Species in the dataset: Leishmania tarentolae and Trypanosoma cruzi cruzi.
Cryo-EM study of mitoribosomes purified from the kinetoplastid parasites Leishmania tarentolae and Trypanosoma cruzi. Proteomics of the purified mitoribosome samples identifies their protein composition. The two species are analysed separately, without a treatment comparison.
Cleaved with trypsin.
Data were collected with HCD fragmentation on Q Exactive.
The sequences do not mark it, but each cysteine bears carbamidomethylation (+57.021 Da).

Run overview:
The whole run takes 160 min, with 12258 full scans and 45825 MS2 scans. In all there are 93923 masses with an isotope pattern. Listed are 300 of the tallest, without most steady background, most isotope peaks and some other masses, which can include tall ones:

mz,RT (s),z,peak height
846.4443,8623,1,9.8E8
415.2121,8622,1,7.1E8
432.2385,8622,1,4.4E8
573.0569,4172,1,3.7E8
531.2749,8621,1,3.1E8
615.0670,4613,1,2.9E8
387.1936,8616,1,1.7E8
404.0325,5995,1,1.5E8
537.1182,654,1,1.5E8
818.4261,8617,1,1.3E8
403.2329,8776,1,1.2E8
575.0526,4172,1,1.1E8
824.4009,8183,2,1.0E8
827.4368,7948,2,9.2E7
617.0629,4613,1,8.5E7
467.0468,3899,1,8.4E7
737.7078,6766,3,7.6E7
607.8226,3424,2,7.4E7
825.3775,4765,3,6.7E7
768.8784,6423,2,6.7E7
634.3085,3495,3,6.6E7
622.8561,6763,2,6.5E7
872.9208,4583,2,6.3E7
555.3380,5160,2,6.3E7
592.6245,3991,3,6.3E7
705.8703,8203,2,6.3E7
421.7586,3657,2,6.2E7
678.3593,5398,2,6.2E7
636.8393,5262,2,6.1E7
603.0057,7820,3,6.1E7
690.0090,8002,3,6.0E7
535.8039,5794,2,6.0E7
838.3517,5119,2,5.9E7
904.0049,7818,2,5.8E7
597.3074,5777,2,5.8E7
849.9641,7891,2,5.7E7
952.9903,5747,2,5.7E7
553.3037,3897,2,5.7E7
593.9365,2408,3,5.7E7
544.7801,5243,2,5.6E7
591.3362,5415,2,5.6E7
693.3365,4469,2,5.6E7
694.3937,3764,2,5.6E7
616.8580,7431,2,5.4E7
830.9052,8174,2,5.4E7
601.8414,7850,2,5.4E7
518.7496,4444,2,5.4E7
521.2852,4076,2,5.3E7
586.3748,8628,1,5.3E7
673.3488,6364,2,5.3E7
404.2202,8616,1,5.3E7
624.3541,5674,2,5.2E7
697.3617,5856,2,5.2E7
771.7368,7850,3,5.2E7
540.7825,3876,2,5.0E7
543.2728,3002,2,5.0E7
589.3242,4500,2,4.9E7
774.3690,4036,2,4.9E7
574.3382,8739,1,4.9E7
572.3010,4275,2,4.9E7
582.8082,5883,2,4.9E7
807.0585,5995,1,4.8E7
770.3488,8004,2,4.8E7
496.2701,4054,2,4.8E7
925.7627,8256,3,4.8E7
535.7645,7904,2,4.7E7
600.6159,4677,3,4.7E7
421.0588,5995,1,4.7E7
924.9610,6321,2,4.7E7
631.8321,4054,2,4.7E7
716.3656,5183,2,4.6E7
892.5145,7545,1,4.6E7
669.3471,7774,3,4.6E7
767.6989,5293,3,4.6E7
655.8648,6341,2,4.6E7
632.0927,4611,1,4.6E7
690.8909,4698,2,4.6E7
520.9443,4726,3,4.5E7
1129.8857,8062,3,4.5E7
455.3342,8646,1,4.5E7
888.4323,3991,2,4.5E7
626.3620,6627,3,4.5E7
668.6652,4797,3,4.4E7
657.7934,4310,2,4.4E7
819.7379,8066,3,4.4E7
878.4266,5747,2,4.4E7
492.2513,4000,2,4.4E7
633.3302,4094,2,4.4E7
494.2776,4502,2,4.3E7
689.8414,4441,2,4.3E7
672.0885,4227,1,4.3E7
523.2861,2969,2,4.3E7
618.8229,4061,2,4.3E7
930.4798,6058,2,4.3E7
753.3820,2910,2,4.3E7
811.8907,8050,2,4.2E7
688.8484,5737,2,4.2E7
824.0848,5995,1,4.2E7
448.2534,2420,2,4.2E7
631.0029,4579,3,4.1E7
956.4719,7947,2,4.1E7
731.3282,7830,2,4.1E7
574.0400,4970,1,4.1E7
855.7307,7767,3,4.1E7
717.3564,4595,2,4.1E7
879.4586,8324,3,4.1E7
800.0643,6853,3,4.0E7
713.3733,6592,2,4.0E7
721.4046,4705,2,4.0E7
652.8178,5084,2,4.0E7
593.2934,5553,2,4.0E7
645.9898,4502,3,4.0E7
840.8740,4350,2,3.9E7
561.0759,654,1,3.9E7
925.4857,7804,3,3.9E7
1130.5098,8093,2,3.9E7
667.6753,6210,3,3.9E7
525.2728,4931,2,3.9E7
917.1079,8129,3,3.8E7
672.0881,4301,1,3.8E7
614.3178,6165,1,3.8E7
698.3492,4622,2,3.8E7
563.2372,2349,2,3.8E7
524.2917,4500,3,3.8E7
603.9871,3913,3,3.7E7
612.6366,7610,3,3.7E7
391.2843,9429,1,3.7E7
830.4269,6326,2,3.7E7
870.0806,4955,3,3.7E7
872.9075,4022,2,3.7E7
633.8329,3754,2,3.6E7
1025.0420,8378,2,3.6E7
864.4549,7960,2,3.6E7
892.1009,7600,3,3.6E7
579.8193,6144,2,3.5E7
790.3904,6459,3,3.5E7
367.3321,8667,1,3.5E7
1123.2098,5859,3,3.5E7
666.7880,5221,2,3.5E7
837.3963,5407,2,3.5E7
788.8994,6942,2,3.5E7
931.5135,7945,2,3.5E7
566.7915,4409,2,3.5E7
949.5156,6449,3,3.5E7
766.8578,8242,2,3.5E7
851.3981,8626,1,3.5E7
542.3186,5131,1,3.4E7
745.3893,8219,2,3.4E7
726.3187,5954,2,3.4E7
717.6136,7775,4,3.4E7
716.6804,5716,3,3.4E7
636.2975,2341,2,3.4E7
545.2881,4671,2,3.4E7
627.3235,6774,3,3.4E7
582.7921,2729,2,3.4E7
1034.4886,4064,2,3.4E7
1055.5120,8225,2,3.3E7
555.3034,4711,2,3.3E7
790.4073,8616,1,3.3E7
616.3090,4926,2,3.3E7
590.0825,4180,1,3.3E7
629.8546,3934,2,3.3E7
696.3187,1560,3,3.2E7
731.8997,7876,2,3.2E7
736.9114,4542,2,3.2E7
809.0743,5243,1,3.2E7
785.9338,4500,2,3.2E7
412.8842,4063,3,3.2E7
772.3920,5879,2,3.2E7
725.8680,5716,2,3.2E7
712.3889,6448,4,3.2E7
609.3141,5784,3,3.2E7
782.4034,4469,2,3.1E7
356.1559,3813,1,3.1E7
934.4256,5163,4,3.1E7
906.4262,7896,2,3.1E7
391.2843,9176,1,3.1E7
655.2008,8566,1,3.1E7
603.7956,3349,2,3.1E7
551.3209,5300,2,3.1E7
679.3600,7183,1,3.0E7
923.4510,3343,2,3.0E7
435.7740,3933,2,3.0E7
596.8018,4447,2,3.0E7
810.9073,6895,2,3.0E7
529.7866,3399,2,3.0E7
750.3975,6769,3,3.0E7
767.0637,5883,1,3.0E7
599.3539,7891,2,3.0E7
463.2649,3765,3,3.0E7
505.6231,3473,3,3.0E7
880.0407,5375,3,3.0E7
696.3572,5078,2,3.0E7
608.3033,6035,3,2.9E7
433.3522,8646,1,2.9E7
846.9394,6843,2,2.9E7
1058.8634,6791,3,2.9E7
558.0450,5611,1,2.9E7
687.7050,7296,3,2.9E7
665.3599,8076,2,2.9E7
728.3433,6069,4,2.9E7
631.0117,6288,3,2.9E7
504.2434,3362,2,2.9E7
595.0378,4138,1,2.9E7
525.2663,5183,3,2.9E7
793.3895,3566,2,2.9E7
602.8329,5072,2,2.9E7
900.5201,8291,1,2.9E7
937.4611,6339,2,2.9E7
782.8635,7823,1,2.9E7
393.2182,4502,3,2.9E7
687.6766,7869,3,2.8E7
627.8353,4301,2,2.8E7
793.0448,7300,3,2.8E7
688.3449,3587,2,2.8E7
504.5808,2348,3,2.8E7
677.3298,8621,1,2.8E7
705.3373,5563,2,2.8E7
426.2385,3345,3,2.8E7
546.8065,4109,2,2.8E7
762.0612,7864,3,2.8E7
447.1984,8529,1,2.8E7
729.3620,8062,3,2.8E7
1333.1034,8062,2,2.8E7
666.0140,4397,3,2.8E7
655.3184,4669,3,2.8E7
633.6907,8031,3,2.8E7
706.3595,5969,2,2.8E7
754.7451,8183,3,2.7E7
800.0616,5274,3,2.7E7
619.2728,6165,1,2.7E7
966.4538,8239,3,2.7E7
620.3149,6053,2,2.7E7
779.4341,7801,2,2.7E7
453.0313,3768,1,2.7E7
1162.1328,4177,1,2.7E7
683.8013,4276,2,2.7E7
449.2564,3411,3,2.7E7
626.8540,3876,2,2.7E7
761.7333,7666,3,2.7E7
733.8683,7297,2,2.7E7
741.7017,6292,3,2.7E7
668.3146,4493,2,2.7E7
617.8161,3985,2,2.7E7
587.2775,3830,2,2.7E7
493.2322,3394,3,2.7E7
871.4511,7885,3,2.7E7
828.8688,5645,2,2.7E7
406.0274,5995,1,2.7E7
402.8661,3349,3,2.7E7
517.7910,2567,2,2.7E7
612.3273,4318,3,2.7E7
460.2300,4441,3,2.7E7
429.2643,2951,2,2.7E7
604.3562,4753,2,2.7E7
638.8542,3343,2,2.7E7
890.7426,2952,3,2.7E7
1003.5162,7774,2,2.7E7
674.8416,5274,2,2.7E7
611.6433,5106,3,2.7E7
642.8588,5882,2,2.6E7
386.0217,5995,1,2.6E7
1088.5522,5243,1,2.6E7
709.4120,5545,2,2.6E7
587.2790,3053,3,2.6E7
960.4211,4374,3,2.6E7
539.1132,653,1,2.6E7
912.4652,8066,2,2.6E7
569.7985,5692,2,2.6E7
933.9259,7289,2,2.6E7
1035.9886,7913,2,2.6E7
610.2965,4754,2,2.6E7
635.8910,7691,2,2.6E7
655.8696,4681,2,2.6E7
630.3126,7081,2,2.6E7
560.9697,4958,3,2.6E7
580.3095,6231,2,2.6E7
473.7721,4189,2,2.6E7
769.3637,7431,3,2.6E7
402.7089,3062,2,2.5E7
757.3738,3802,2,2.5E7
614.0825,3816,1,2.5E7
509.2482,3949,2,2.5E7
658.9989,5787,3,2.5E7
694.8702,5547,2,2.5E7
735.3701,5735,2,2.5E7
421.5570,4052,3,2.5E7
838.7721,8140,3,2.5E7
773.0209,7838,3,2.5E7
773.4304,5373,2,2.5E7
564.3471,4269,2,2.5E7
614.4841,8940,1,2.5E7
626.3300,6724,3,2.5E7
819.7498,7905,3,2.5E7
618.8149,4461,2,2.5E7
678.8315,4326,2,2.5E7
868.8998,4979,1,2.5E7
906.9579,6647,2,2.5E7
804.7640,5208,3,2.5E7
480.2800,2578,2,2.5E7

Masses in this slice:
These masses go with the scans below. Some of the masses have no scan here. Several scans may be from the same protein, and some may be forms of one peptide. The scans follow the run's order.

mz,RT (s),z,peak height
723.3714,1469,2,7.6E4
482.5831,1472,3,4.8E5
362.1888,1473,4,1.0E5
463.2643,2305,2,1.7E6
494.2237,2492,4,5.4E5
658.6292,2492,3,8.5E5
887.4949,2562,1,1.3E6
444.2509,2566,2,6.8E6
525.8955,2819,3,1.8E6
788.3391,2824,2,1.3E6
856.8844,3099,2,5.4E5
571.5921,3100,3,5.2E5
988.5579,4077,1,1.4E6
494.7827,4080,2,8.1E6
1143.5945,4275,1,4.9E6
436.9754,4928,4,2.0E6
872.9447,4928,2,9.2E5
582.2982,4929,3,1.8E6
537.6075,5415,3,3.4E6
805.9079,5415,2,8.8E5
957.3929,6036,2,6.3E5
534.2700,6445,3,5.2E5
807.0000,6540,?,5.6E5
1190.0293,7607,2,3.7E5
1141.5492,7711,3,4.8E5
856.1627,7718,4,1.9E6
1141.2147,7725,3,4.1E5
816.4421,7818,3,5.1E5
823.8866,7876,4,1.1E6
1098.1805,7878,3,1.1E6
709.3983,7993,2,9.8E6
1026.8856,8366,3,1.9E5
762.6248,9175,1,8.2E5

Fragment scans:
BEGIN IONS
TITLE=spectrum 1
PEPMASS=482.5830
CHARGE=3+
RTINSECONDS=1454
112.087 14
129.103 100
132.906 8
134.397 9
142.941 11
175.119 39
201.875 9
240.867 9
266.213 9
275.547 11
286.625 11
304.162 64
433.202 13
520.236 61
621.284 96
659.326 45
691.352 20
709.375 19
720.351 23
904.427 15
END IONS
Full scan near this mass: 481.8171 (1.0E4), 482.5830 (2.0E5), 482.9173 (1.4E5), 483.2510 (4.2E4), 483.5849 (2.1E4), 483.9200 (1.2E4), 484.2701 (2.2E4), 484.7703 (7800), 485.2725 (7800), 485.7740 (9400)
Matches:
1. KGAREPSVTSEER, 99%
Ion assignments:
112.09	imm R-NH3
175.12	y1
304.16	y2
433.20	y3
520.24	y4
621.28	y5
659.33	y12²⁺
720.35	y6
904.43	y8

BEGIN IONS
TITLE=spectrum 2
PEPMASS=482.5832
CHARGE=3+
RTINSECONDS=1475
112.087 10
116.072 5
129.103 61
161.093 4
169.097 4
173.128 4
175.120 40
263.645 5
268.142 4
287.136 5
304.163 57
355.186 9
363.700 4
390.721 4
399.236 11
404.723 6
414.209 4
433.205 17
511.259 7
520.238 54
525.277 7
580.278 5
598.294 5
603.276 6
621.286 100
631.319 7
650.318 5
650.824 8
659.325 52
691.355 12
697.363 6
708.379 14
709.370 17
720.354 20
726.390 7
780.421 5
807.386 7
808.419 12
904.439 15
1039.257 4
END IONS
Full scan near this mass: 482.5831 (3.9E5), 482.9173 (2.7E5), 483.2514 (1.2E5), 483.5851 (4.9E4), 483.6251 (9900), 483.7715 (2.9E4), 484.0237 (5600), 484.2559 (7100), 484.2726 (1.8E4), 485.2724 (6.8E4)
Same precursor as scan 1 and at about the same time. The peaks in common include scan 1's y1, y2, y3, y4, y5, y6, y8 and y12²⁺.
Matches:
1. KGAREPSVTSEER, 99%
Ion assignments:
112.09	imm R-NH3
169.10	b2-NH3
175.12	y1
287.14	y2-NH3
304.16	y2
355.19	b7-NH3²⁺
363.70	b7²⁺
404.72	b8-NH3²⁺
414.21	internal-GARE
433.21	y3
520.24	y4
525.28	b5-NH3
603.28	y5-H2O
621.29	y5
650.32	y12-H2O²⁺
650.82	y12-H2O²⁺ isotope
659.33	y12²⁺
708.38	b7-H2O
709.37	b7-NH3
720.35	y6
726.39	b7
807.39	y7
904.44	y8

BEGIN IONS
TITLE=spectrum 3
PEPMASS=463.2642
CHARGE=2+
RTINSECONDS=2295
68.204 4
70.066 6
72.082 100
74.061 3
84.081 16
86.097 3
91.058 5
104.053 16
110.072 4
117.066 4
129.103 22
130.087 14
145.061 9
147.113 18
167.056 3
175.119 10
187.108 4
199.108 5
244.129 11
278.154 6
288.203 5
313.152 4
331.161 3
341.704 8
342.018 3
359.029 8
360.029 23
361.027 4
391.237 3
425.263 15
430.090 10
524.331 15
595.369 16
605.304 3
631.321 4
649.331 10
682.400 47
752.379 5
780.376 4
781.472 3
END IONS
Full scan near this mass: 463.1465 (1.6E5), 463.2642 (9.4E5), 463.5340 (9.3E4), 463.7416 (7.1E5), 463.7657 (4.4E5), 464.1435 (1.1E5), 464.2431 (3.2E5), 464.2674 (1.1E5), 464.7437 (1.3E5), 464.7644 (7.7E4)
Matches:
1. SGVSAVHLR, 99%
Ion assignments:
72.08	imm V
86.10	imm L/I
110.07	imm H
117.07	a2
145.06	b2
175.12	y1
187.11	internal-VS
244.13	b3
288.20	y2
313.15	b4-H2O
331.16	b4
341.70	y6²⁺
391.24	y7²⁺
425.26	y3
524.33	y4
595.37	y5
682.40	y6
781.47	y7

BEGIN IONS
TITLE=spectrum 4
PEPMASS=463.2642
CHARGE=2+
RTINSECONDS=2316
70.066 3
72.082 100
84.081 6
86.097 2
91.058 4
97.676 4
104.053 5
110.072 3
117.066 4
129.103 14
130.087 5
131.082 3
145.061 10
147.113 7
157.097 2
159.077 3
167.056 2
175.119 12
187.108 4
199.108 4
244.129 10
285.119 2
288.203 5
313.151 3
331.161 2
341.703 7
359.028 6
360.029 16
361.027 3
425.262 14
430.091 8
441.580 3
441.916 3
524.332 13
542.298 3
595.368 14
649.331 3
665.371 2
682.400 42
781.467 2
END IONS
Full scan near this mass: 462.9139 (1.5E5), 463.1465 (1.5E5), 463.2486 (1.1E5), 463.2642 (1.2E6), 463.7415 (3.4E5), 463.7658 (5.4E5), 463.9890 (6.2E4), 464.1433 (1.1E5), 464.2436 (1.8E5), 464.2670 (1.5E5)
Same precursor as scan 3 and at about the same time. Shared peaks include scan 3's y1, y2, y3, y4, y5, y6, y6²⁺ and y7.
Matches:
1. SGVSAVHLR, 99%
Ion assignments:
72.08	imm V
86.10	imm L/I
110.07	imm H
117.07	a2
129.10	internal-GV-CO
131.08	internal-SA-CO
145.06	b2
157.10	internal-GV
159.08	internal-SA
175.12	y1
187.11	internal-VS
244.13	b3
288.20	y2
313.15	b4-H2O
331.16	b4
341.70	y6²⁺
425.26	y3
524.33	y4
595.37	y5
665.37	y6-NH3
682.40	y6
781.47	y7

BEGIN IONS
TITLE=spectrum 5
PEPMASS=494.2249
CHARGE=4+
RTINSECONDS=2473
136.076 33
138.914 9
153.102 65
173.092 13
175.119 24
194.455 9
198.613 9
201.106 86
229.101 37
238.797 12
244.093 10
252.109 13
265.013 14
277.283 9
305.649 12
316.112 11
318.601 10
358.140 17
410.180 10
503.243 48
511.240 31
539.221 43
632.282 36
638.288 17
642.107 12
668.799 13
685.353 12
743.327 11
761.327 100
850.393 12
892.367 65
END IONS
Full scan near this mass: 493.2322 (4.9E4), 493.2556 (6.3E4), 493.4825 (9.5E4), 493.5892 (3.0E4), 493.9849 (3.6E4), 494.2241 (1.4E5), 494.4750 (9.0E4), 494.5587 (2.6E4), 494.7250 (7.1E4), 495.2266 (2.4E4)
Matches:
1. ASHNEVAEDMTSERQNR, 90%
Ion assignments:
175.12	y1
410.18	b4
511.24	y8²⁺
539.22	b5
638.29	b6
668.80	y11²⁺

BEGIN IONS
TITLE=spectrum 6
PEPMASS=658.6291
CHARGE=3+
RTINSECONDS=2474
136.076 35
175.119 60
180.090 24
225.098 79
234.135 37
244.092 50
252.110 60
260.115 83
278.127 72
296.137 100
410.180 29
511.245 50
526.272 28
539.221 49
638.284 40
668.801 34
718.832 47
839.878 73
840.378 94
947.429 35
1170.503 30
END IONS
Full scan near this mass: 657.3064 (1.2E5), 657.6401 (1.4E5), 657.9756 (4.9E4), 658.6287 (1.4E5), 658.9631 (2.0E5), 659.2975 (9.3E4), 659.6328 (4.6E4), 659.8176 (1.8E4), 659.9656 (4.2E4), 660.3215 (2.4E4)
Same neutral mass as scan 5, at another charge and at about the same time. Shared peaks include that scan's b4, b5, b6, y1, y8²⁺ and y11²⁺.
Matches:
1. ASHNEVAEDMTSERQNR, 90%
Ion assignments:
175.12	y1
225.10	internal-SH
244.09	internal-NE
252.11	internal-HN
278.13	b3-H2O
296.14	b3
410.18	b4
511.25	y8²⁺
539.22	b5
638.28	b6
668.80	y11²⁺
839.88	y14²⁺
840.38	y14²⁺ isotope

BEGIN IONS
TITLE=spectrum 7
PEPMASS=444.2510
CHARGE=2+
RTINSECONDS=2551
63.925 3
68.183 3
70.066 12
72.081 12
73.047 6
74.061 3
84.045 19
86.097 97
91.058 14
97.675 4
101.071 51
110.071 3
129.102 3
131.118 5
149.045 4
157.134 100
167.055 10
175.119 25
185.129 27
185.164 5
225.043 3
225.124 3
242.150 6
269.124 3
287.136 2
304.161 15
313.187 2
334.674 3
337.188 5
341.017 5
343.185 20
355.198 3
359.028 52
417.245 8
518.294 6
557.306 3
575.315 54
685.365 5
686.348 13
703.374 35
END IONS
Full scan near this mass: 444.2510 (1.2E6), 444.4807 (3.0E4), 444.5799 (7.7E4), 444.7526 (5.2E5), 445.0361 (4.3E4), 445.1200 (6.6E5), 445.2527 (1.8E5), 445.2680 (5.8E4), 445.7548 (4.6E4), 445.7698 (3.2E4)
Matches:
1. ALQGTLER, 99%
Ion assignments:
74.06	imm T
84.05	imm E-H2O
86.10	imm L/I
101.07	imm Q
157.13	a2
175.12	y1
185.13	b2
242.15	internal-LQ
287.14	y2-NH3
304.16	y2
313.19	b3
343.19	y6-H2O²⁺
417.25	y3
518.29	y4
557.31	y5-H2O
575.32	y5
685.37	y6-H2O
686.35	y6-NH3
703.37	y6

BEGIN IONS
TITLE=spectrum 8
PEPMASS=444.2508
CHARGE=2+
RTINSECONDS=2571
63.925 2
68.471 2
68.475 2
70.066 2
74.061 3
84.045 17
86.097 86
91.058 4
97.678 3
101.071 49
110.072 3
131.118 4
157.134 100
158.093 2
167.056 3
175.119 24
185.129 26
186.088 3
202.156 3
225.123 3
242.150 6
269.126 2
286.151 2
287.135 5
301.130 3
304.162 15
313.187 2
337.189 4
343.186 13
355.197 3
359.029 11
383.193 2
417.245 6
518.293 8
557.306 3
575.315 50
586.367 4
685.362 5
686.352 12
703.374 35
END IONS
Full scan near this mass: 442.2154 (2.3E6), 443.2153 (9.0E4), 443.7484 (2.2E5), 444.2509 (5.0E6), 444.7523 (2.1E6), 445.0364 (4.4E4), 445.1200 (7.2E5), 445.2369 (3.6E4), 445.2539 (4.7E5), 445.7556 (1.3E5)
Same precursor as scan 7 and at about the same time. Recurring here: scan 7's b2, b3, y1, y2, y3, y4, y5 and y6.
Matches:
1. ALQGTLER, 99%
Ion assignments:
74.06	imm T
84.05	imm E-H2O
86.10	imm L/I
101.07	imm Q
157.13	a2
158.09	y1-NH3
175.12	y1
185.13	b2
186.09	internal-QG
242.15	internal-LQ
286.15	y2-H2O
287.14	y2-NH3
304.16	y2
313.19	b3
343.19	y6-H2O²⁺
417.25	y3
518.29	y4
557.31	y5-H2O
575.32	y5
685.36	y6-H2O
686.35	y6-NH3
703.37	y6

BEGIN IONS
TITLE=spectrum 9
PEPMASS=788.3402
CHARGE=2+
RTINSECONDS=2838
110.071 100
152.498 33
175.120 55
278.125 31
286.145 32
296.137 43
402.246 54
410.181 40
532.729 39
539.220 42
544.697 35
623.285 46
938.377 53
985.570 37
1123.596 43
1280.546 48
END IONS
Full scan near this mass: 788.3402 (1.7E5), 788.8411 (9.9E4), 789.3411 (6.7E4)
Compared with scan 6, this peptide measures about 398.20 Da lighter. Recurring here: that scan's b3, b4, b5 and y1.
Matches:
1. ASHNEVAEDMTSER, 90%
Ion assignments:
110.07	imm H
175.12	y1
278.13	b3-H2O
296.14	b3
410.18	b4
539.22	b5
623.29	y5
938.38	y8
1280.55	y11

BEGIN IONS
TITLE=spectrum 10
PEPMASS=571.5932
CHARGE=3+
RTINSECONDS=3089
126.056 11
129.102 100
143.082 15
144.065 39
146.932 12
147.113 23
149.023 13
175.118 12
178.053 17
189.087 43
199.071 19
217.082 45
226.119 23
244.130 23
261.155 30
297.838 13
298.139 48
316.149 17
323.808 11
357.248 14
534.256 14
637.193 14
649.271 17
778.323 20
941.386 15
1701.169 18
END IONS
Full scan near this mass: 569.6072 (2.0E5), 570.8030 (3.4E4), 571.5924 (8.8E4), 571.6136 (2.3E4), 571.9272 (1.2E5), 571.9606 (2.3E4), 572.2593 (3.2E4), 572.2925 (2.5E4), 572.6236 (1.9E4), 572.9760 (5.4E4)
Matches:
1. DTVAAADKYEDASDNK, 99%
Ion assignments:
129.10	y1-H2O
143.08	internal-AA
147.11	y1
189.09	a2
199.07	b2-H2O
217.08	b2
244.13	y2-NH3
261.16	y2
298.14	b3-H2O
316.15	b3
534.26	y5
649.27	y6
778.32	y7
941.39	y8

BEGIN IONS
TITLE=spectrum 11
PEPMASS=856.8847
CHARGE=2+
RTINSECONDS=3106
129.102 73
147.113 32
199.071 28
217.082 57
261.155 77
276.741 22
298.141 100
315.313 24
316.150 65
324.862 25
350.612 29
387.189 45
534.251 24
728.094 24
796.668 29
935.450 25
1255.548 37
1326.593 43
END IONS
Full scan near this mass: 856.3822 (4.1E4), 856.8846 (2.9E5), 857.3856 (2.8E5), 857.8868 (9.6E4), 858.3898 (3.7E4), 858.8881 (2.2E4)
The same neutral mass as scan 10, at another charge and at about the same time. Recurring here: scan 10's b2, b3, y1, y2 and y5.
Matches:
1. DTVAAADKYEDASDNK, 99%
Ion assignments:
129.10	y1-H2O
147.11	y1
199.07	b2-H2O
217.08	b2
261.16	y2
298.14	b3-H2O
316.15	b3
387.19	b4
534.25	y5
935.45	b9
1255.55	y11
1326.59	y12

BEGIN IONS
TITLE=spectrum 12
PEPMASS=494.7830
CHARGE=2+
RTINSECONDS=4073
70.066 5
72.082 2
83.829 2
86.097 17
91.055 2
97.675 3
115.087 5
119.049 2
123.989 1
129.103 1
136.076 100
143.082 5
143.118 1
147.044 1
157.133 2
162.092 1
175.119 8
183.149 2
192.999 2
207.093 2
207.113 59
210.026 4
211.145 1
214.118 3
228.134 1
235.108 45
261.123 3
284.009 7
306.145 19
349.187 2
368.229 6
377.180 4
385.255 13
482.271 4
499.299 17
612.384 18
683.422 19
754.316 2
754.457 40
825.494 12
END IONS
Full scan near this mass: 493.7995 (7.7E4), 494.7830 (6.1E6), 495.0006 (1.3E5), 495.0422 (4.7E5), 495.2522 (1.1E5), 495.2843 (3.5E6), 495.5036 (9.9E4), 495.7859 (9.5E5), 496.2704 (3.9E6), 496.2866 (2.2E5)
Matches:
1. YAAAINPIR, 99%
Ion assignments:
70.07	imm P
86.10	imm L/I
115.09	internal-AA-CO
136.08	imm Y
143.08	internal-AA
175.12	y1
183.15	internal-PI-CO
207.11	a2
211.15	internal-PI
214.12	internal-AAA
228.13	internal-IN
235.11	b2
306.15	b3
349.19	a4
368.23	y3-NH3
377.18	b4
385.26	y3
482.27	y4-NH3
499.30	y4
612.38	y5
683.42	y6
754.46	y7
825.49	y8

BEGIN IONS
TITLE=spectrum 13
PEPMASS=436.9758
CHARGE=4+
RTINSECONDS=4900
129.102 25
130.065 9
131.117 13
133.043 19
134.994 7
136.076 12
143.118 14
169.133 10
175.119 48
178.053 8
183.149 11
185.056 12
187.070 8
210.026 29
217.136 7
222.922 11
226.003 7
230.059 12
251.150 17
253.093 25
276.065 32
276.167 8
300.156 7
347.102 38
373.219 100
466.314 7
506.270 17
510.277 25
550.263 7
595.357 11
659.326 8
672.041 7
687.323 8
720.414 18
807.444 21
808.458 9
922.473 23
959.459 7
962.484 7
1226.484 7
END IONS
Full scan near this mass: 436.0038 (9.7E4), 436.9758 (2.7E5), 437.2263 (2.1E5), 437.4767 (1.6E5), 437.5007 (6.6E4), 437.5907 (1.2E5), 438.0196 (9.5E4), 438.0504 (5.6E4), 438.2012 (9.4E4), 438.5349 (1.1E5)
Matches:
1. ICDALLHDSPLHPTR, 99%
Ion assignments:
133.04	imm C(cam)
175.12	y1
276.17	y2
300.16	internal-DAL
347.10	internal-CDA
373.22	y3
510.28	y4
720.41	y6
807.44	y7
922.47	y8

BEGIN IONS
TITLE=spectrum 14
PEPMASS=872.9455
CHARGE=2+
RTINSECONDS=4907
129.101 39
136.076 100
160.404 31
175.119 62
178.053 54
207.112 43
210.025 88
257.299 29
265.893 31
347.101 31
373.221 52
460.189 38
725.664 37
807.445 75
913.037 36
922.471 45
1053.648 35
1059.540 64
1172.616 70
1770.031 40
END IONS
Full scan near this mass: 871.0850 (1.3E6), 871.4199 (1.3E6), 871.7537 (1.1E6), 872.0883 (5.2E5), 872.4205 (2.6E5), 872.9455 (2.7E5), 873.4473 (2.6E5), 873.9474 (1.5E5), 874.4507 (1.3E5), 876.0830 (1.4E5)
The same neutral mass as scan 13, at another charge and at about the same time. The peaks in common include scan 13's y1, y3, y7 and y8.
Matches:
1. ICDALLHDSPLHPTR, 99%
Ion assignments:
175.12	y1
347.10	internal-CDA
373.22	y3
460.19	b4
807.45	y7
922.47	y8
1059.54	y9
1172.62	y10

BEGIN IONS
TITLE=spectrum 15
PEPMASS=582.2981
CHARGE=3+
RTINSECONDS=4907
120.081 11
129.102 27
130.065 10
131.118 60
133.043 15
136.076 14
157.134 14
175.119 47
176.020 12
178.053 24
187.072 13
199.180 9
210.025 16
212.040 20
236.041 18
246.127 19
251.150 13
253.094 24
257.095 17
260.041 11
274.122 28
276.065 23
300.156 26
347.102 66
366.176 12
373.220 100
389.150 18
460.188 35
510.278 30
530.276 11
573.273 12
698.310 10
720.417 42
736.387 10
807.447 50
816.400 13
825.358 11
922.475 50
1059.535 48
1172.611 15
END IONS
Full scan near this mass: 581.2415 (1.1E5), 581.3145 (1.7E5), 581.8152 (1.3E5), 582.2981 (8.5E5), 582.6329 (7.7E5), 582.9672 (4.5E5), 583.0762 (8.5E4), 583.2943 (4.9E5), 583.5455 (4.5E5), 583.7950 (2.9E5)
Same neutral mass as scan 13, at another charge and at about the same time. Shared peaks include that scan's y1, y3, y4, y6, y7 and y8.
Matches:
1. ICDALLHDSPLHPTR, 99%
Ion assignments:
133.04	imm C(cam)
175.12	y1
187.07	internal-DA
246.13	a2
251.15	internal-LH
253.09	internal-HD
274.12	b2
276.07	internal-CD
300.16	internal-DAL
347.10	internal-CDA
366.18	internal-LHD
373.22	y3
389.15	b3
460.19	b4
510.28	y4
530.28	y9²⁺
573.27	b5
720.42	y6
736.39	y13²⁺
807.45	y7
816.40	y14²⁺
922.48	y8
1059.54	y9
1172.61	y10

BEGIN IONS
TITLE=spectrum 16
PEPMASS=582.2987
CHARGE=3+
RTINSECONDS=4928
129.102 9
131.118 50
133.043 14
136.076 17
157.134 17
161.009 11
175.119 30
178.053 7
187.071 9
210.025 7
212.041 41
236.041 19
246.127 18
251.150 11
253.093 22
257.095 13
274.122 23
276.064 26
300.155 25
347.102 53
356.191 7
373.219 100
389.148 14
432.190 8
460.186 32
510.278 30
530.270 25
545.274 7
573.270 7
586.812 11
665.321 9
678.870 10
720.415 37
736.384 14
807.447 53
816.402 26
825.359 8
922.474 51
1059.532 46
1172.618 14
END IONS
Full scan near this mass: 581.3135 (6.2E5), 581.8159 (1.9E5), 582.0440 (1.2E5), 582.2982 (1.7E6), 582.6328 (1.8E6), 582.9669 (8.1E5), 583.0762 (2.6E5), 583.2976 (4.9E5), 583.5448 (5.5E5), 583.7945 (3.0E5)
The same neutral mass as scan 13, at another charge and at about the same time. The peaks in common include that scan's y1, y3, y4, y6, y7 and y8.
Matches:
1. ICDALLHDSPLHPTR, 99%
Ion assignments:
133.04	imm C(cam)
175.12	y1
187.07	internal-DA
246.13	a2
251.15	internal-LH
253.09	internal-HD
274.12	b2
276.06	internal-CD
300.16	internal-DAL
347.10	internal-CDA
356.19	y3-NH3
373.22	y3
389.15	b3
432.19	a4
460.19	b4
510.28	y4
530.27	y9²⁺
545.27	a5
573.27	b5
586.81	y10²⁺
678.87	y12²⁺
720.42	y6
736.38	y13²⁺
807.45	y7
816.40	y14²⁺
922.47	y8
1059.53	y9
1172.62	y10

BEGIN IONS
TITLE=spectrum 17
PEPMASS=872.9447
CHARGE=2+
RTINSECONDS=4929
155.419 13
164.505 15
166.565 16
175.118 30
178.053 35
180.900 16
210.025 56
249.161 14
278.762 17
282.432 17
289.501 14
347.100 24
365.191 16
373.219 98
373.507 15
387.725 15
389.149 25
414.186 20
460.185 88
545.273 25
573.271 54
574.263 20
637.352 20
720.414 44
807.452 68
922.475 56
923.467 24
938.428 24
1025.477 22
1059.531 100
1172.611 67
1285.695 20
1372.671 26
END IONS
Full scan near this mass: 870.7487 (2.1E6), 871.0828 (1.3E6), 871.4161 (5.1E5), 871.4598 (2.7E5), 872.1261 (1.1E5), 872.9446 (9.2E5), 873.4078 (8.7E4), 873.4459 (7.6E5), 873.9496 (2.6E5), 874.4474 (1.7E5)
The same neutral mass as scan 16, in a different charge state and at about the same time. The peaks in common include scan 16's b5, y1, y3, y6, y7, y8, y9 and y10.
Matches:
1. ICDALLHDSPLHPTR, 99%
Ion assignments:
175.12	y1
347.10	internal-CDA
373.22	y3
389.15	b3
460.19	b4
545.27	a5
573.27	b5
720.41	y6
807.45	y7
922.48	y8
938.43	b8
1025.48	b9
1059.53	y9
1172.61	y10
1285.70	y11
1372.67	b12

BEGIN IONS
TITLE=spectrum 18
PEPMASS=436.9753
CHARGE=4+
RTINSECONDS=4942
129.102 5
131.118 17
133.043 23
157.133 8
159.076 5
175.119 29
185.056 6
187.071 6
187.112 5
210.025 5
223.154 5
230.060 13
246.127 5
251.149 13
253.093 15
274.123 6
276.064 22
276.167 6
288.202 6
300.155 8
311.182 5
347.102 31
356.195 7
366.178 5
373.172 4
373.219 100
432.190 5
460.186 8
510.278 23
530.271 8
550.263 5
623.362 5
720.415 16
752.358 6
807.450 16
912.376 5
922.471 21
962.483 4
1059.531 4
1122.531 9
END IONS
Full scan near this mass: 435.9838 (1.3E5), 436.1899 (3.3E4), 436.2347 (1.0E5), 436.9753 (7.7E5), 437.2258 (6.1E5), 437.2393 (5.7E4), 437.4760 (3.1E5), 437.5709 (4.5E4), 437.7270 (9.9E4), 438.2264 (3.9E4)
The same neutral mass as scan 15, at another charge. The peaks in common include that scan's y1, y3, y4, y6, y7, y8, y9 and y9²⁺.
Matches:
1. ICDALLHDSPLHPTR, 99%
Ion assignments:
133.04	imm C(cam)
159.08	internal-DA-CO
175.12	y1
187.07	internal-DA
187.11	y3²⁺
223.15	internal-LH-CO
246.13	a2
251.15	internal-LH
253.09	internal-HD
274.12	b2
276.06	internal-CD
276.17	y2
300.16	internal-DAL
347.10	internal-CDA
356.20	y3-NH3
366.18	internal-LHD
373.22	y3
432.19	a4
460.19	b4
510.28	y4
530.27	y9²⁺
623.36	y5
720.42	y6
807.45	y7
922.47	y8
1059.53	y9
1122.53	b10

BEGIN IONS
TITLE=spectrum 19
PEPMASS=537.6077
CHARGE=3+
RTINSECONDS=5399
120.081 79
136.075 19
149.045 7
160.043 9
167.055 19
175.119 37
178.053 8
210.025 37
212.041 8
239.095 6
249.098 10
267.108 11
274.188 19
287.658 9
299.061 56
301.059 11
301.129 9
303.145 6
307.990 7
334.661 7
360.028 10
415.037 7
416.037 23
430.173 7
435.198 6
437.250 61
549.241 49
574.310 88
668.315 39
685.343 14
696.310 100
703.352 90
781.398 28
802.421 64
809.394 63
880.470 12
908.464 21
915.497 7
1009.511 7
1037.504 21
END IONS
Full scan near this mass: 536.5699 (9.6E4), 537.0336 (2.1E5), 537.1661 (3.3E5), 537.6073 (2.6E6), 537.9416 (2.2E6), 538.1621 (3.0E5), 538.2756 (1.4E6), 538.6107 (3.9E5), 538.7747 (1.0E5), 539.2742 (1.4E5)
Matches:
1. YRDNFLVEHYVR, 99%
Ion assignments:
120.08	imm F
136.08	imm Y
175.12	y1
249.10	internal-EH-H2O
267.11	internal-EH
274.19	y2
287.66	y4²⁺
301.13	internal-HY
303.15	b2-NH3
430.17	internal-EHY
435.20	b3
437.25	y3
549.24	b4
574.31	y4
668.32	a5
685.34	y5-H2O
696.31	b5
703.35	y5
781.40	a6
802.42	y6
809.39	b6
880.47	a7
908.46	b7
915.50	y7
1009.51	a8
1037.50	b8

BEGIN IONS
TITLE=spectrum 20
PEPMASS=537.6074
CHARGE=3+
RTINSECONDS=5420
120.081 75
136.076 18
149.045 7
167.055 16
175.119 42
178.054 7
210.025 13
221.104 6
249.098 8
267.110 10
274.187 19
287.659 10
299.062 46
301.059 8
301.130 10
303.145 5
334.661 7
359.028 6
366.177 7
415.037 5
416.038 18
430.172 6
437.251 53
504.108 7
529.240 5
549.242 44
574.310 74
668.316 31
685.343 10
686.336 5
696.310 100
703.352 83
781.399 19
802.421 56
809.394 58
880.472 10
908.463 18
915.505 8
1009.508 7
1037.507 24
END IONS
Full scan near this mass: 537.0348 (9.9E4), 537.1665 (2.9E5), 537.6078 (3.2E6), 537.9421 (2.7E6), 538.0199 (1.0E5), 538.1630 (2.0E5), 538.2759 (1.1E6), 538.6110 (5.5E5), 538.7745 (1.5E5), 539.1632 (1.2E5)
The same precursor as scan 19 and at about the same time. The peaks in common include that scan's y1, y2, y3, y4, y4²⁺, y5, y6 and y7.
Matches:
1. YRDNFLVEHYVR, 99%
Ion assignments:
120.08	imm F
136.08	imm Y
175.12	y1
249.10	internal-EH-H2O
267.11	internal-EH
274.19	y2
287.66	y4²⁺
301.13	internal-HY
303.15	b2-NH3
366.18	internal-VEH
430.17	internal-EHY
437.25	y3
529.24	internal-VEHY
549.24	b4
574.31	y4
668.32	a5
685.34	y5-H2O
696.31	b5
703.35	y5
781.40	a6
802.42	y6
809.39	b6
880.47	a7
908.46	b7
915.51	y7
1009.51	a8
1037.51	b8

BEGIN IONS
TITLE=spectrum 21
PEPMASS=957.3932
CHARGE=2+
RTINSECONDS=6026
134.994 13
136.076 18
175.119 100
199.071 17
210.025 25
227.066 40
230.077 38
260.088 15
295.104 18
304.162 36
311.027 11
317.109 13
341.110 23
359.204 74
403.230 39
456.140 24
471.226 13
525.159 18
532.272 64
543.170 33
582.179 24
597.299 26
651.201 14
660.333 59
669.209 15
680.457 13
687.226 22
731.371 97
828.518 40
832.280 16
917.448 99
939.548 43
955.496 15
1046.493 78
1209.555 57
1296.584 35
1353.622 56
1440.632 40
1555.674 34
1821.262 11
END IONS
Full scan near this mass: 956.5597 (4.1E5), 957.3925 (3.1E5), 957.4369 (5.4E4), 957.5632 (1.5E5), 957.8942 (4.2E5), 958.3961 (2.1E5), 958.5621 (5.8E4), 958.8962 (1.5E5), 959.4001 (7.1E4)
Matches:
1. EDGGDSGSYEWAQEVER, 99%
Ion assignments:
136.08	imm Y
175.12	y1
227.07	b2-H2O
230.08	internal-DGG
260.09	internal-GDS
304.16	y2
317.11	internal-GGDS
341.11	b4-H2O
403.23	y3
456.14	b5-H2O
532.27	y4
543.17	b6-H2O
660.33	y5
687.23	b8-H2O
731.37	y6
917.45	y7
1046.49	y8
1209.56	y9
1296.58	y10
1353.62	y11
1440.63	y12
1555.67	y13

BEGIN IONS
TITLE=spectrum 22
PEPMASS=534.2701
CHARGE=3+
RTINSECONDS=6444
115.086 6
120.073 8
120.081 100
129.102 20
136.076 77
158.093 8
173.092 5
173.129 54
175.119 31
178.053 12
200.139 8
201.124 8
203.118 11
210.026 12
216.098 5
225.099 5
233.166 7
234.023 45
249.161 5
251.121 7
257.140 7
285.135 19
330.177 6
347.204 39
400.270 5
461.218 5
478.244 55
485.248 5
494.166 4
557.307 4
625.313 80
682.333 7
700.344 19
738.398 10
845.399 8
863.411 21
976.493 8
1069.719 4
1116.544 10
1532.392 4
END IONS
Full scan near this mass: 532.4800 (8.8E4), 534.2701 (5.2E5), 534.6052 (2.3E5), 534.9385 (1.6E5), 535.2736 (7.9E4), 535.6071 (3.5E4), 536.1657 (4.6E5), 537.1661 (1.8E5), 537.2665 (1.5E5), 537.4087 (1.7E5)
Matches:
1. TVFHSQYLFMATR, 99%
Ion assignments:
120.08	imm F
136.08	imm Y
158.09	y1-NH3
173.09	internal-AT
173.13	a2
175.12	y1
201.12	b2
216.10	internal-SQ
225.10	internal-HS
257.14	internal-FH-CO
285.14	internal-FH
330.18	b3-H2O
347.20	y3
461.22	y4-NH3
478.24	y4
485.25	b4
625.31	y5
682.33	b6-H2O
700.34	b6
738.40	y6
845.40	b7-H2O
863.41	b7
976.49	b8
1116.54	y9

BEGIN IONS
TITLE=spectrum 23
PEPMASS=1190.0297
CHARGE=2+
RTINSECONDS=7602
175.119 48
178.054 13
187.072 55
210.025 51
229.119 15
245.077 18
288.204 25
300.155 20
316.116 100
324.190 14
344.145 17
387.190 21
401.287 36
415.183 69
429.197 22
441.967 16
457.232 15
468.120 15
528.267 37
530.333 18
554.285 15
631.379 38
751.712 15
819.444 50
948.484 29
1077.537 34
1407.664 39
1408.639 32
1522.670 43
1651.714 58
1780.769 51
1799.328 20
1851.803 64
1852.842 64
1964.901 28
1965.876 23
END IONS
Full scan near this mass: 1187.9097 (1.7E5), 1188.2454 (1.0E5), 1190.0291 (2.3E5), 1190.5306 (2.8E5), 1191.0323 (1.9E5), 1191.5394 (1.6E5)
Matches:
1. ADEVLAEEDSNEEEGMTEILR, 99%
Ion assignments:
175.12	y1
187.07	b2
229.12	internal-EV
245.08	internal-DE
288.20	y2
316.12	b3
344.15	internal-DEV
387.19	a4
401.29	y3
415.18	b4
457.23	internal-DEVL
528.27	b5
530.33	y4
631.38	y5
819.44	y7
948.48	y8
1077.54	y9
1407.66	y12
1522.67	y13
1651.71	y14
1780.77	y15
1851.80	y16
1964.90	y17

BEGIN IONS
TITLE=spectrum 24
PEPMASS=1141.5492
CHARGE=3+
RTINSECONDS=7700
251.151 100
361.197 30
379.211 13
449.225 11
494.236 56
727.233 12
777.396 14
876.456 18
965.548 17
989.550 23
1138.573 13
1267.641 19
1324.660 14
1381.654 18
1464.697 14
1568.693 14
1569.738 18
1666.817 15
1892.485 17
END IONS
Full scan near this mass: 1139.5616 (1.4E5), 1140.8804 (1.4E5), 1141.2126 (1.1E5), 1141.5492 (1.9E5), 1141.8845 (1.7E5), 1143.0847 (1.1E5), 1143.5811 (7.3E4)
Matches:
1. HLQDPSVVLTYAEGDEVWDEGDYEELKRK isolated at M+2, 90%
Ion assignments:
251.15	b2
361.20	b3-H2O
379.21	b3
494.24	b4
777.40	b7
876.46	b8
965.55	y7
989.55	b9
1381.65	y11
1666.82	y13

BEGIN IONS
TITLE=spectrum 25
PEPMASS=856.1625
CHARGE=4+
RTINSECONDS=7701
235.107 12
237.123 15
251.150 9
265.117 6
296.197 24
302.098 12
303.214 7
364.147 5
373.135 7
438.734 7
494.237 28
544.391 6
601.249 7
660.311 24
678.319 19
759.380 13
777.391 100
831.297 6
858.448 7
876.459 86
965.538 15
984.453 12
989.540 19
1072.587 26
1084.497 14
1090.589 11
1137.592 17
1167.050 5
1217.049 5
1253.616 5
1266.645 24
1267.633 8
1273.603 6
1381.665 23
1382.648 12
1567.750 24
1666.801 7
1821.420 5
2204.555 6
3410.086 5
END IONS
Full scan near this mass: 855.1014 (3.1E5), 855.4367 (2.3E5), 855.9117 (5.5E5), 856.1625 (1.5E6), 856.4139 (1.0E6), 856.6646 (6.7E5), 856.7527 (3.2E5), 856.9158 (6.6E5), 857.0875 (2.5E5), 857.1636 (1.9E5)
Matches:
1. HLQDPSVVLTYAEGDEVWDEGDYEELKRK isolated at M+1, 99%
Ion assignments:
235.11	internal-YA
237.12	internal-TY-CO
251.15	b2
265.12	internal-TY
302.10	internal-EGD
303.21	y2
373.14	internal-AEGD
438.73	b8²⁺
494.24	b4
544.39	y4
660.31	b6-H2O
678.32	b6
759.38	b7-H2O
777.39	b7
858.45	b8-H2O
876.46	b8
965.54	y7
984.45	y16²⁺
989.54	b9
1072.59	b10-H2O
1084.50	y18²⁺
1090.59	b10
1137.59	y9
1266.65	y10
1381.67	y11
1567.75	y12
1666.80	y13

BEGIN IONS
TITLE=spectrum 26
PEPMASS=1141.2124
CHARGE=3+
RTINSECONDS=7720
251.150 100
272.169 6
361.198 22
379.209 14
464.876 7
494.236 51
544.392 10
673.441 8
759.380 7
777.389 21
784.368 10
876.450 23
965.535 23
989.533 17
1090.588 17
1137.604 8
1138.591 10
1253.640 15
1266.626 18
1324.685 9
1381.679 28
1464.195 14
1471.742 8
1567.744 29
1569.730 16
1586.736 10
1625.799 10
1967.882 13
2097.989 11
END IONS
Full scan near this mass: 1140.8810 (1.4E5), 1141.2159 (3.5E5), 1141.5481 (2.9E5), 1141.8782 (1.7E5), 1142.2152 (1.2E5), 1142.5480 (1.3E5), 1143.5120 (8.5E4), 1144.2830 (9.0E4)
Matches:
1. HLQDPSVVLTYAEGDEVWDEGDYEELKRK isolated at M+1, 99%
Ion assignments:
251.15	b2
361.20	b3-H2O
379.21	b3
494.24	b4
544.39	y4
673.44	y5
759.38	b7-H2O
777.39	b7
784.37	y12²⁺
876.45	b8
965.54	y7
989.53	b9
1090.59	b10
1137.60	y9
1253.64	b11
1266.63	y10
1324.69	b12
1381.68	y11
1464.20	y25²⁺
1567.74	y12
1625.80	b15
1967.88	y16

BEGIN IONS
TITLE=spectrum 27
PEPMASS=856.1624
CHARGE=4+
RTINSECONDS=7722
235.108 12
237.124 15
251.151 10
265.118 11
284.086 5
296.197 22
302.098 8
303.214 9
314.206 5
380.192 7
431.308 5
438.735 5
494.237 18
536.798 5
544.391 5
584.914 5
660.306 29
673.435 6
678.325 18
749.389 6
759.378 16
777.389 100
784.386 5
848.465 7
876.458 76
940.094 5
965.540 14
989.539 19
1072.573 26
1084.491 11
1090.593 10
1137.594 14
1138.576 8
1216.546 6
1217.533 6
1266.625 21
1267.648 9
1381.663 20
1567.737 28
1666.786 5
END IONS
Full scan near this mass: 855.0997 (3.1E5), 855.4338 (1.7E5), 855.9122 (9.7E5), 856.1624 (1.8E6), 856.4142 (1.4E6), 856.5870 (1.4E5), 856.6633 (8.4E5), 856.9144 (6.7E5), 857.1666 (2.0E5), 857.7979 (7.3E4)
Matches:
1. HLQDPSVVLTYAEGDEVWDEGDYEELKRK isolated at M+1, 99%
Ion assignments:
235.11	internal-YA
237.12	internal-TY-CO
251.15	b2
265.12	internal-TY
284.09	internal-EGD-H2O
296.20	internal-VLT-H2O
302.10	internal-EGD
303.21	y2
314.21	internal-VLT
380.19	b7-H2O²⁺
431.31	y3
438.74	b8²⁺
494.24	b4
536.80	b10-H2O²⁺
544.39	y4
660.31	b6-H2O
673.44	y5
678.33	b6
749.39	a7
759.38	b7-H2O
777.39	b7
784.39	y12²⁺
848.47	a8
876.46	b8
965.54	y7
989.54	b9
1072.57	b10-H2O
1084.49	y18²⁺
1090.59	b10
1137.59	y9
1216.55	y20²⁺
1266.63	y10
1381.66	y11
1567.74	y12
1666.79	y13

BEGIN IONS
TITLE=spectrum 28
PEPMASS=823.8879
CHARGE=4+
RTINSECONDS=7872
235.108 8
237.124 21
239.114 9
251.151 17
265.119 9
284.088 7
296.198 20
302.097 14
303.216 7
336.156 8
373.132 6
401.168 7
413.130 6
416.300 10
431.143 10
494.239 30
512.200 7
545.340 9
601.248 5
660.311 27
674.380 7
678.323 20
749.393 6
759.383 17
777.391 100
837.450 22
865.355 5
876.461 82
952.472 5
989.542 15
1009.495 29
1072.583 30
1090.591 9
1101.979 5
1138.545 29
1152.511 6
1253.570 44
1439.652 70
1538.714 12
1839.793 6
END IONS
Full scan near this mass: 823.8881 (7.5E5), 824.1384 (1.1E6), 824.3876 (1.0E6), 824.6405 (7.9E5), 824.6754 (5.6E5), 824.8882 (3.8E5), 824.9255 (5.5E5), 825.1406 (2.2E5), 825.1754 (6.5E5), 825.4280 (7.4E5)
Matches:
1. HLQDPSVVLTYAEGDEVWDEGDYEELKR, 99%
Ion assignments:
235.11	internal-YA
237.12	internal-TY-CO
251.15	b2
265.12	internal-TY
284.09	internal-EGD-H2O
302.10	internal-EGD
303.22	y2
336.16	internal-TYA
401.17	internal-GDEV
416.30	y3
431.14	internal-EGDE
494.24	b4
545.34	y4
660.31	b6-H2O
674.38	y5
678.32	b6
749.39	a7
759.38	b7-H2O
777.39	b7
837.45	y6
876.46	b8
952.47	y7
989.54	b9
1009.50	y8
1072.58	b10-H2O
1090.59	b10
1101.98	y18²⁺
1138.55	y9
1152.51	y19²⁺
1253.57	y10
1439.65	y11
1538.71	y12
1839.79	y15

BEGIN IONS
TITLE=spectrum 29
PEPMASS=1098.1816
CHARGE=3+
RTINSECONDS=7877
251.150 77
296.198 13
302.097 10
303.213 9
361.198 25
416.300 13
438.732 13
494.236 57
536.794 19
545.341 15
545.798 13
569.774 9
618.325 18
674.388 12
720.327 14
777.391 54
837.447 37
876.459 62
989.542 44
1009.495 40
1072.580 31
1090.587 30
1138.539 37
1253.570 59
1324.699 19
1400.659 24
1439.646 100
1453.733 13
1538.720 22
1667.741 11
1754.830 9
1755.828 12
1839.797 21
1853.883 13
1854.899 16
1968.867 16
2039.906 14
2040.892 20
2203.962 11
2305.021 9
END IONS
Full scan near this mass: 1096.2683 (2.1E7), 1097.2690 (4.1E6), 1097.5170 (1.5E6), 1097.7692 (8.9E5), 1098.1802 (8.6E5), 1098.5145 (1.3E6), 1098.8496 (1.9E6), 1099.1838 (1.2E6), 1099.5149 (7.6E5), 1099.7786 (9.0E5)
The same neutral mass as scan 28, in a different charge state and at about the same time. The peaks in common include scan 28's y5, y6, y8, y9, y10, y11, y12 and y15.
Matches:
1. HLQDPSVVLTYAEGDEVWDEGDYEELKR, 99%
Ion assignments:
251.15	b2
302.10	internal-EGD
303.21	y2
361.20	b3-H2O
416.30	y3
438.73	b8²⁺
494.24	b4
536.79	b10-H2O²⁺
545.34	y4
545.80	b10²⁺
569.77	y9²⁺
618.33	b11-H2O²⁺
674.39	y5
720.33	y11²⁺
777.39	b7
837.45	y6
876.46	b8
989.54	b9
1009.50	y8
1072.58	b10-H2O
1090.59	b10
1138.54	y9
1253.57	y10
1324.70	b12
1439.65	y11
1453.73	b13
1538.72	y12
1667.74	y13
1754.83	b16
1755.83	b16 isotope
1839.80	y15
1853.88	b17
1854.90	b17 isotope
1968.87	y16
2039.91	y17

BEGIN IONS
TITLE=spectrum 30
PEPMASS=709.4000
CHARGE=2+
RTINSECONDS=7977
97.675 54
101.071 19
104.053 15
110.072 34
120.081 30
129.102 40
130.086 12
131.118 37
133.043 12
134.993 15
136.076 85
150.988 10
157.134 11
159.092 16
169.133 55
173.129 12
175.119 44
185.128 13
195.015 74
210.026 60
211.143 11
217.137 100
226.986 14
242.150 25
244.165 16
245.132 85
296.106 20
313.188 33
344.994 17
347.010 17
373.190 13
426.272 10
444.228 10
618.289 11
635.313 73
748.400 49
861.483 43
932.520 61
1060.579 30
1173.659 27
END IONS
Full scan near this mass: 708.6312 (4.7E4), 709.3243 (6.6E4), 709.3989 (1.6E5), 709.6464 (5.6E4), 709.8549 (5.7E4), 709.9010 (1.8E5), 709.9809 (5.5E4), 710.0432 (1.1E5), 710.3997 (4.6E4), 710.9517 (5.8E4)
Matches:
1. IMLQALLPYAER, 99%
Ion assignments:
101.07	imm Q
104.05	imm M
136.08	imm Y
157.13	internal-AL-CO
175.12	y1
185.13	internal-AL
211.14	internal-LP
217.14	a2
242.15	internal-LQ
245.13	b2
313.19	internal-LQA
373.19	internal-MLQ
426.27	internal-LQAL
444.23	internal-MLQA
618.29	y5-NH3
635.31	y5
748.40	y6
861.48	y7
932.52	y8
1060.58	y9
1173.66	y10

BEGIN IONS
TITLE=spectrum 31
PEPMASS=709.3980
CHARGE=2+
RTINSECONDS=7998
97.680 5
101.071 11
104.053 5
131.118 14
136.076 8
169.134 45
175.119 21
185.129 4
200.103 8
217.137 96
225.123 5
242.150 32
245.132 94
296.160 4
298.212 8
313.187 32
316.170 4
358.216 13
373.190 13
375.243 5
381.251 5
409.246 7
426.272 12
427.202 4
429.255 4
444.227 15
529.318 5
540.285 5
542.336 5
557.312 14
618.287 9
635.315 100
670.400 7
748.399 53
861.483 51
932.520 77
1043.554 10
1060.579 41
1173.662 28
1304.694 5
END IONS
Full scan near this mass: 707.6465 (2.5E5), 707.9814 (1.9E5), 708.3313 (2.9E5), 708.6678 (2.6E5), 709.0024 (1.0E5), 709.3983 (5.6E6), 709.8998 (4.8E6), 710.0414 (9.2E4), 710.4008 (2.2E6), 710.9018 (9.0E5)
Same precursor as scan 30 and at about the same time. Recurring here: scan 30's b2, y1, y5, y6, y7, y8, y9 and y10.
Matches:
1. IMLQALLPYAER, 99%
Ion assignments:
101.07	imm Q
104.05	imm M
136.08	imm Y
175.12	y1
185.13	internal-AL
200.10	internal-QA
217.14	a2
242.15	internal-LQ
245.13	b2
298.21	internal-ALL
313.19	internal-LQA
358.22	b3
373.19	internal-MLQ
426.27	internal-LQAL
444.23	internal-MLQA
529.32	a5
540.29	b5-NH3
557.31	b5
618.29	y5-NH3
635.32	y5
670.40	b6
748.40	y6
861.48	y7
932.52	y8
1043.55	y9-NH3
1060.58	y9
1173.66	y10
1304.69	y11

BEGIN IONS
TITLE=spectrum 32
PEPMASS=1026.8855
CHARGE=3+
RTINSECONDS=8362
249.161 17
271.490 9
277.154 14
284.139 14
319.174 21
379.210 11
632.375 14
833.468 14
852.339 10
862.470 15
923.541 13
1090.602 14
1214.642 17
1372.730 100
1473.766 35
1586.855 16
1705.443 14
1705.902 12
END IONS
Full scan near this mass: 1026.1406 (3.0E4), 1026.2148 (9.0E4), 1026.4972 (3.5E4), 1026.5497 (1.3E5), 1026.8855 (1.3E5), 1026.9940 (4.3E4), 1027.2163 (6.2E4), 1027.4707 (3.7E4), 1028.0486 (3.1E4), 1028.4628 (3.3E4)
Matches:
1. TAVGEKNQVSSLIYLTPWQVTESIIGSR isolated at M+2, 90%
Ion assignments:
249.16	internal-IY-CO
277.15	internal-IY
284.14	internal-PW
319.17	y3
632.38	y6
862.47	y8
1214.64	b12
1372.73	y12
1473.77	y13
1586.86	y14

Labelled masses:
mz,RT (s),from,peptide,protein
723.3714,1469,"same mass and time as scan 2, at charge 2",KGAREPSVTSEER,Fungal lipase-type domain-containing protein (A0A640KYU5)
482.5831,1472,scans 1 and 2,KGAREPSVTSEER,Fungal lipase-type domain-containing protein (A0A640KYU5)
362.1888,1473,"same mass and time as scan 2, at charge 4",KGAREPSVTSEER,Fungal lipase-type domain-containing protein (A0A640KYU5)
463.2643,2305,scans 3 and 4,SGVSAVHLR,Fungal lipase-type domain-containing protein (A0A640KYU5)
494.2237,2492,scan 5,ASHNEVAEDMTSERQNR,Fungal lipase-type domain-containing protein (A0A640KYU5)
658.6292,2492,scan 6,ASHNEVAEDMTSERQNR,Fungal lipase-type domain-containing protein (A0A640KYU5)
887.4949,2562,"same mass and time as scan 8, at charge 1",ALQGTLER,Fungal lipase-type domain-containing protein (A0A640KYU5)
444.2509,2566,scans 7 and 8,ALQGTLER,Fungal lipase-type domain-containing protein (A0A640KYU5)
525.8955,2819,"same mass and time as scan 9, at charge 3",ASHNEVAEDMTSER,Fungal lipase-type domain-containing protein (A0A640KYU5)
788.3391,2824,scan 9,ASHNEVAEDMTSER,Fungal lipase-type domain-containing protein (A0A640KYU5)
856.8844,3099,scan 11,DTVAAADKYEDASDNK,Fungal lipase-type domain-containing protein (A0A640KYU5)
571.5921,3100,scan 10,DTVAAADKYEDASDNK,Fungal lipase-type domain-containing protein (A0A640KYU5)
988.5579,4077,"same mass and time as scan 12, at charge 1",YAAAINPIR,Fungal lipase-type domain-containing protein (A0A640KYU5)
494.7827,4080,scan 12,YAAAINPIR,Fungal lipase-type domain-containing protein (A0A640KYU5)
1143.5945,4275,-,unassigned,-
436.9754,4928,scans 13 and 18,ICDALLHDSPLHPTR,Fungal lipase-type domain-containing protein (A0A640KYU5)
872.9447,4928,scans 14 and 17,ICDALLHDSPLHPTR,Fungal lipase-type domain-containing protein (A0A640KYU5)
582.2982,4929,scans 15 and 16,ICDALLHDSPLHPTR,Fungal lipase-type domain-containing protein (A0A640KYU5)
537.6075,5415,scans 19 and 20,YRDNFLVEHYVR,Fungal lipase-type domain-containing protein (A0A640KYU5)
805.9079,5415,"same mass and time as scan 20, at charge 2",YRDNFLVEHYVR,Fungal lipase-type domain-containing protein (A0A640KYU5)
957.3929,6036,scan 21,EDGGDSGSYEWAQEVER,Fungal lipase-type domain-containing protein (A0A640KYU5)
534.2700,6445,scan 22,TVFHSQYLFMATR,Fungal lipase-type domain-containing protein (A0A640KYU5)
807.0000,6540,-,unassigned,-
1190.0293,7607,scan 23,ADEVLAEEDSNEEEGMTEILR,Fungal lipase-type domain-containing protein (A0A640KYU5)
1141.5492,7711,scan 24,HLQDPSVVLTYAEGDEVWDEGDYEELKRK isolated at M+2,Fungal lipase-type domain-containing protein (A0A640KYU5)
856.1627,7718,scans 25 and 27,HLQDPSVVLTYAEGDEVWDEGDYEELKRK isolated at M+1,Fungal lipase-type domain-containing protein (A0A640KYU5)
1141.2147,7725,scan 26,HLQDPSVVLTYAEGDEVWDEGDYEELKRK isolated at M+1,Fungal lipase-type domain-containing protein (A0A640KYU5)
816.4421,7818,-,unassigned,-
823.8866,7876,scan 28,HLQDPSVVLTYAEGDEVWDEGDYEELKR,Fungal lipase-type domain-containing protein (A0A640KYU5)
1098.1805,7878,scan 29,HLQDPSVVLTYAEGDEVWDEGDYEELKR,Fungal lipase-type domain-containing protein (A0A640KYU5)
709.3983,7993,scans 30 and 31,IMLQALLPYAER,Fungal lipase-type domain-containing protein (A0A640KYU5)
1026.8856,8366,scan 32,TAVGEKNQVSSLIYLTPWQVTESIIGSR isolated at M+2,Fungal lipase-type domain-containing protein (A0A640KYU5)
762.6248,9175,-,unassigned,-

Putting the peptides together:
- Scans 1, 2, 3, 4, 5, 6, 7, 8, 9, 10, 11, 12, 13, 14, 15, 16, 17, 18, 19, 20, 21, 22, 23, 24, 25, 26, 27, 28, 29, 30, 31 and 32: 16 peptides of Fungal lipase-type domain-containing protein (LtaPh_3521900, A0A640KYU5). These scans cover residues 149-177, 184-220, 246-262, 274-301, 340-356, 394-409, 459-479 and 485-537 of its 546 residues.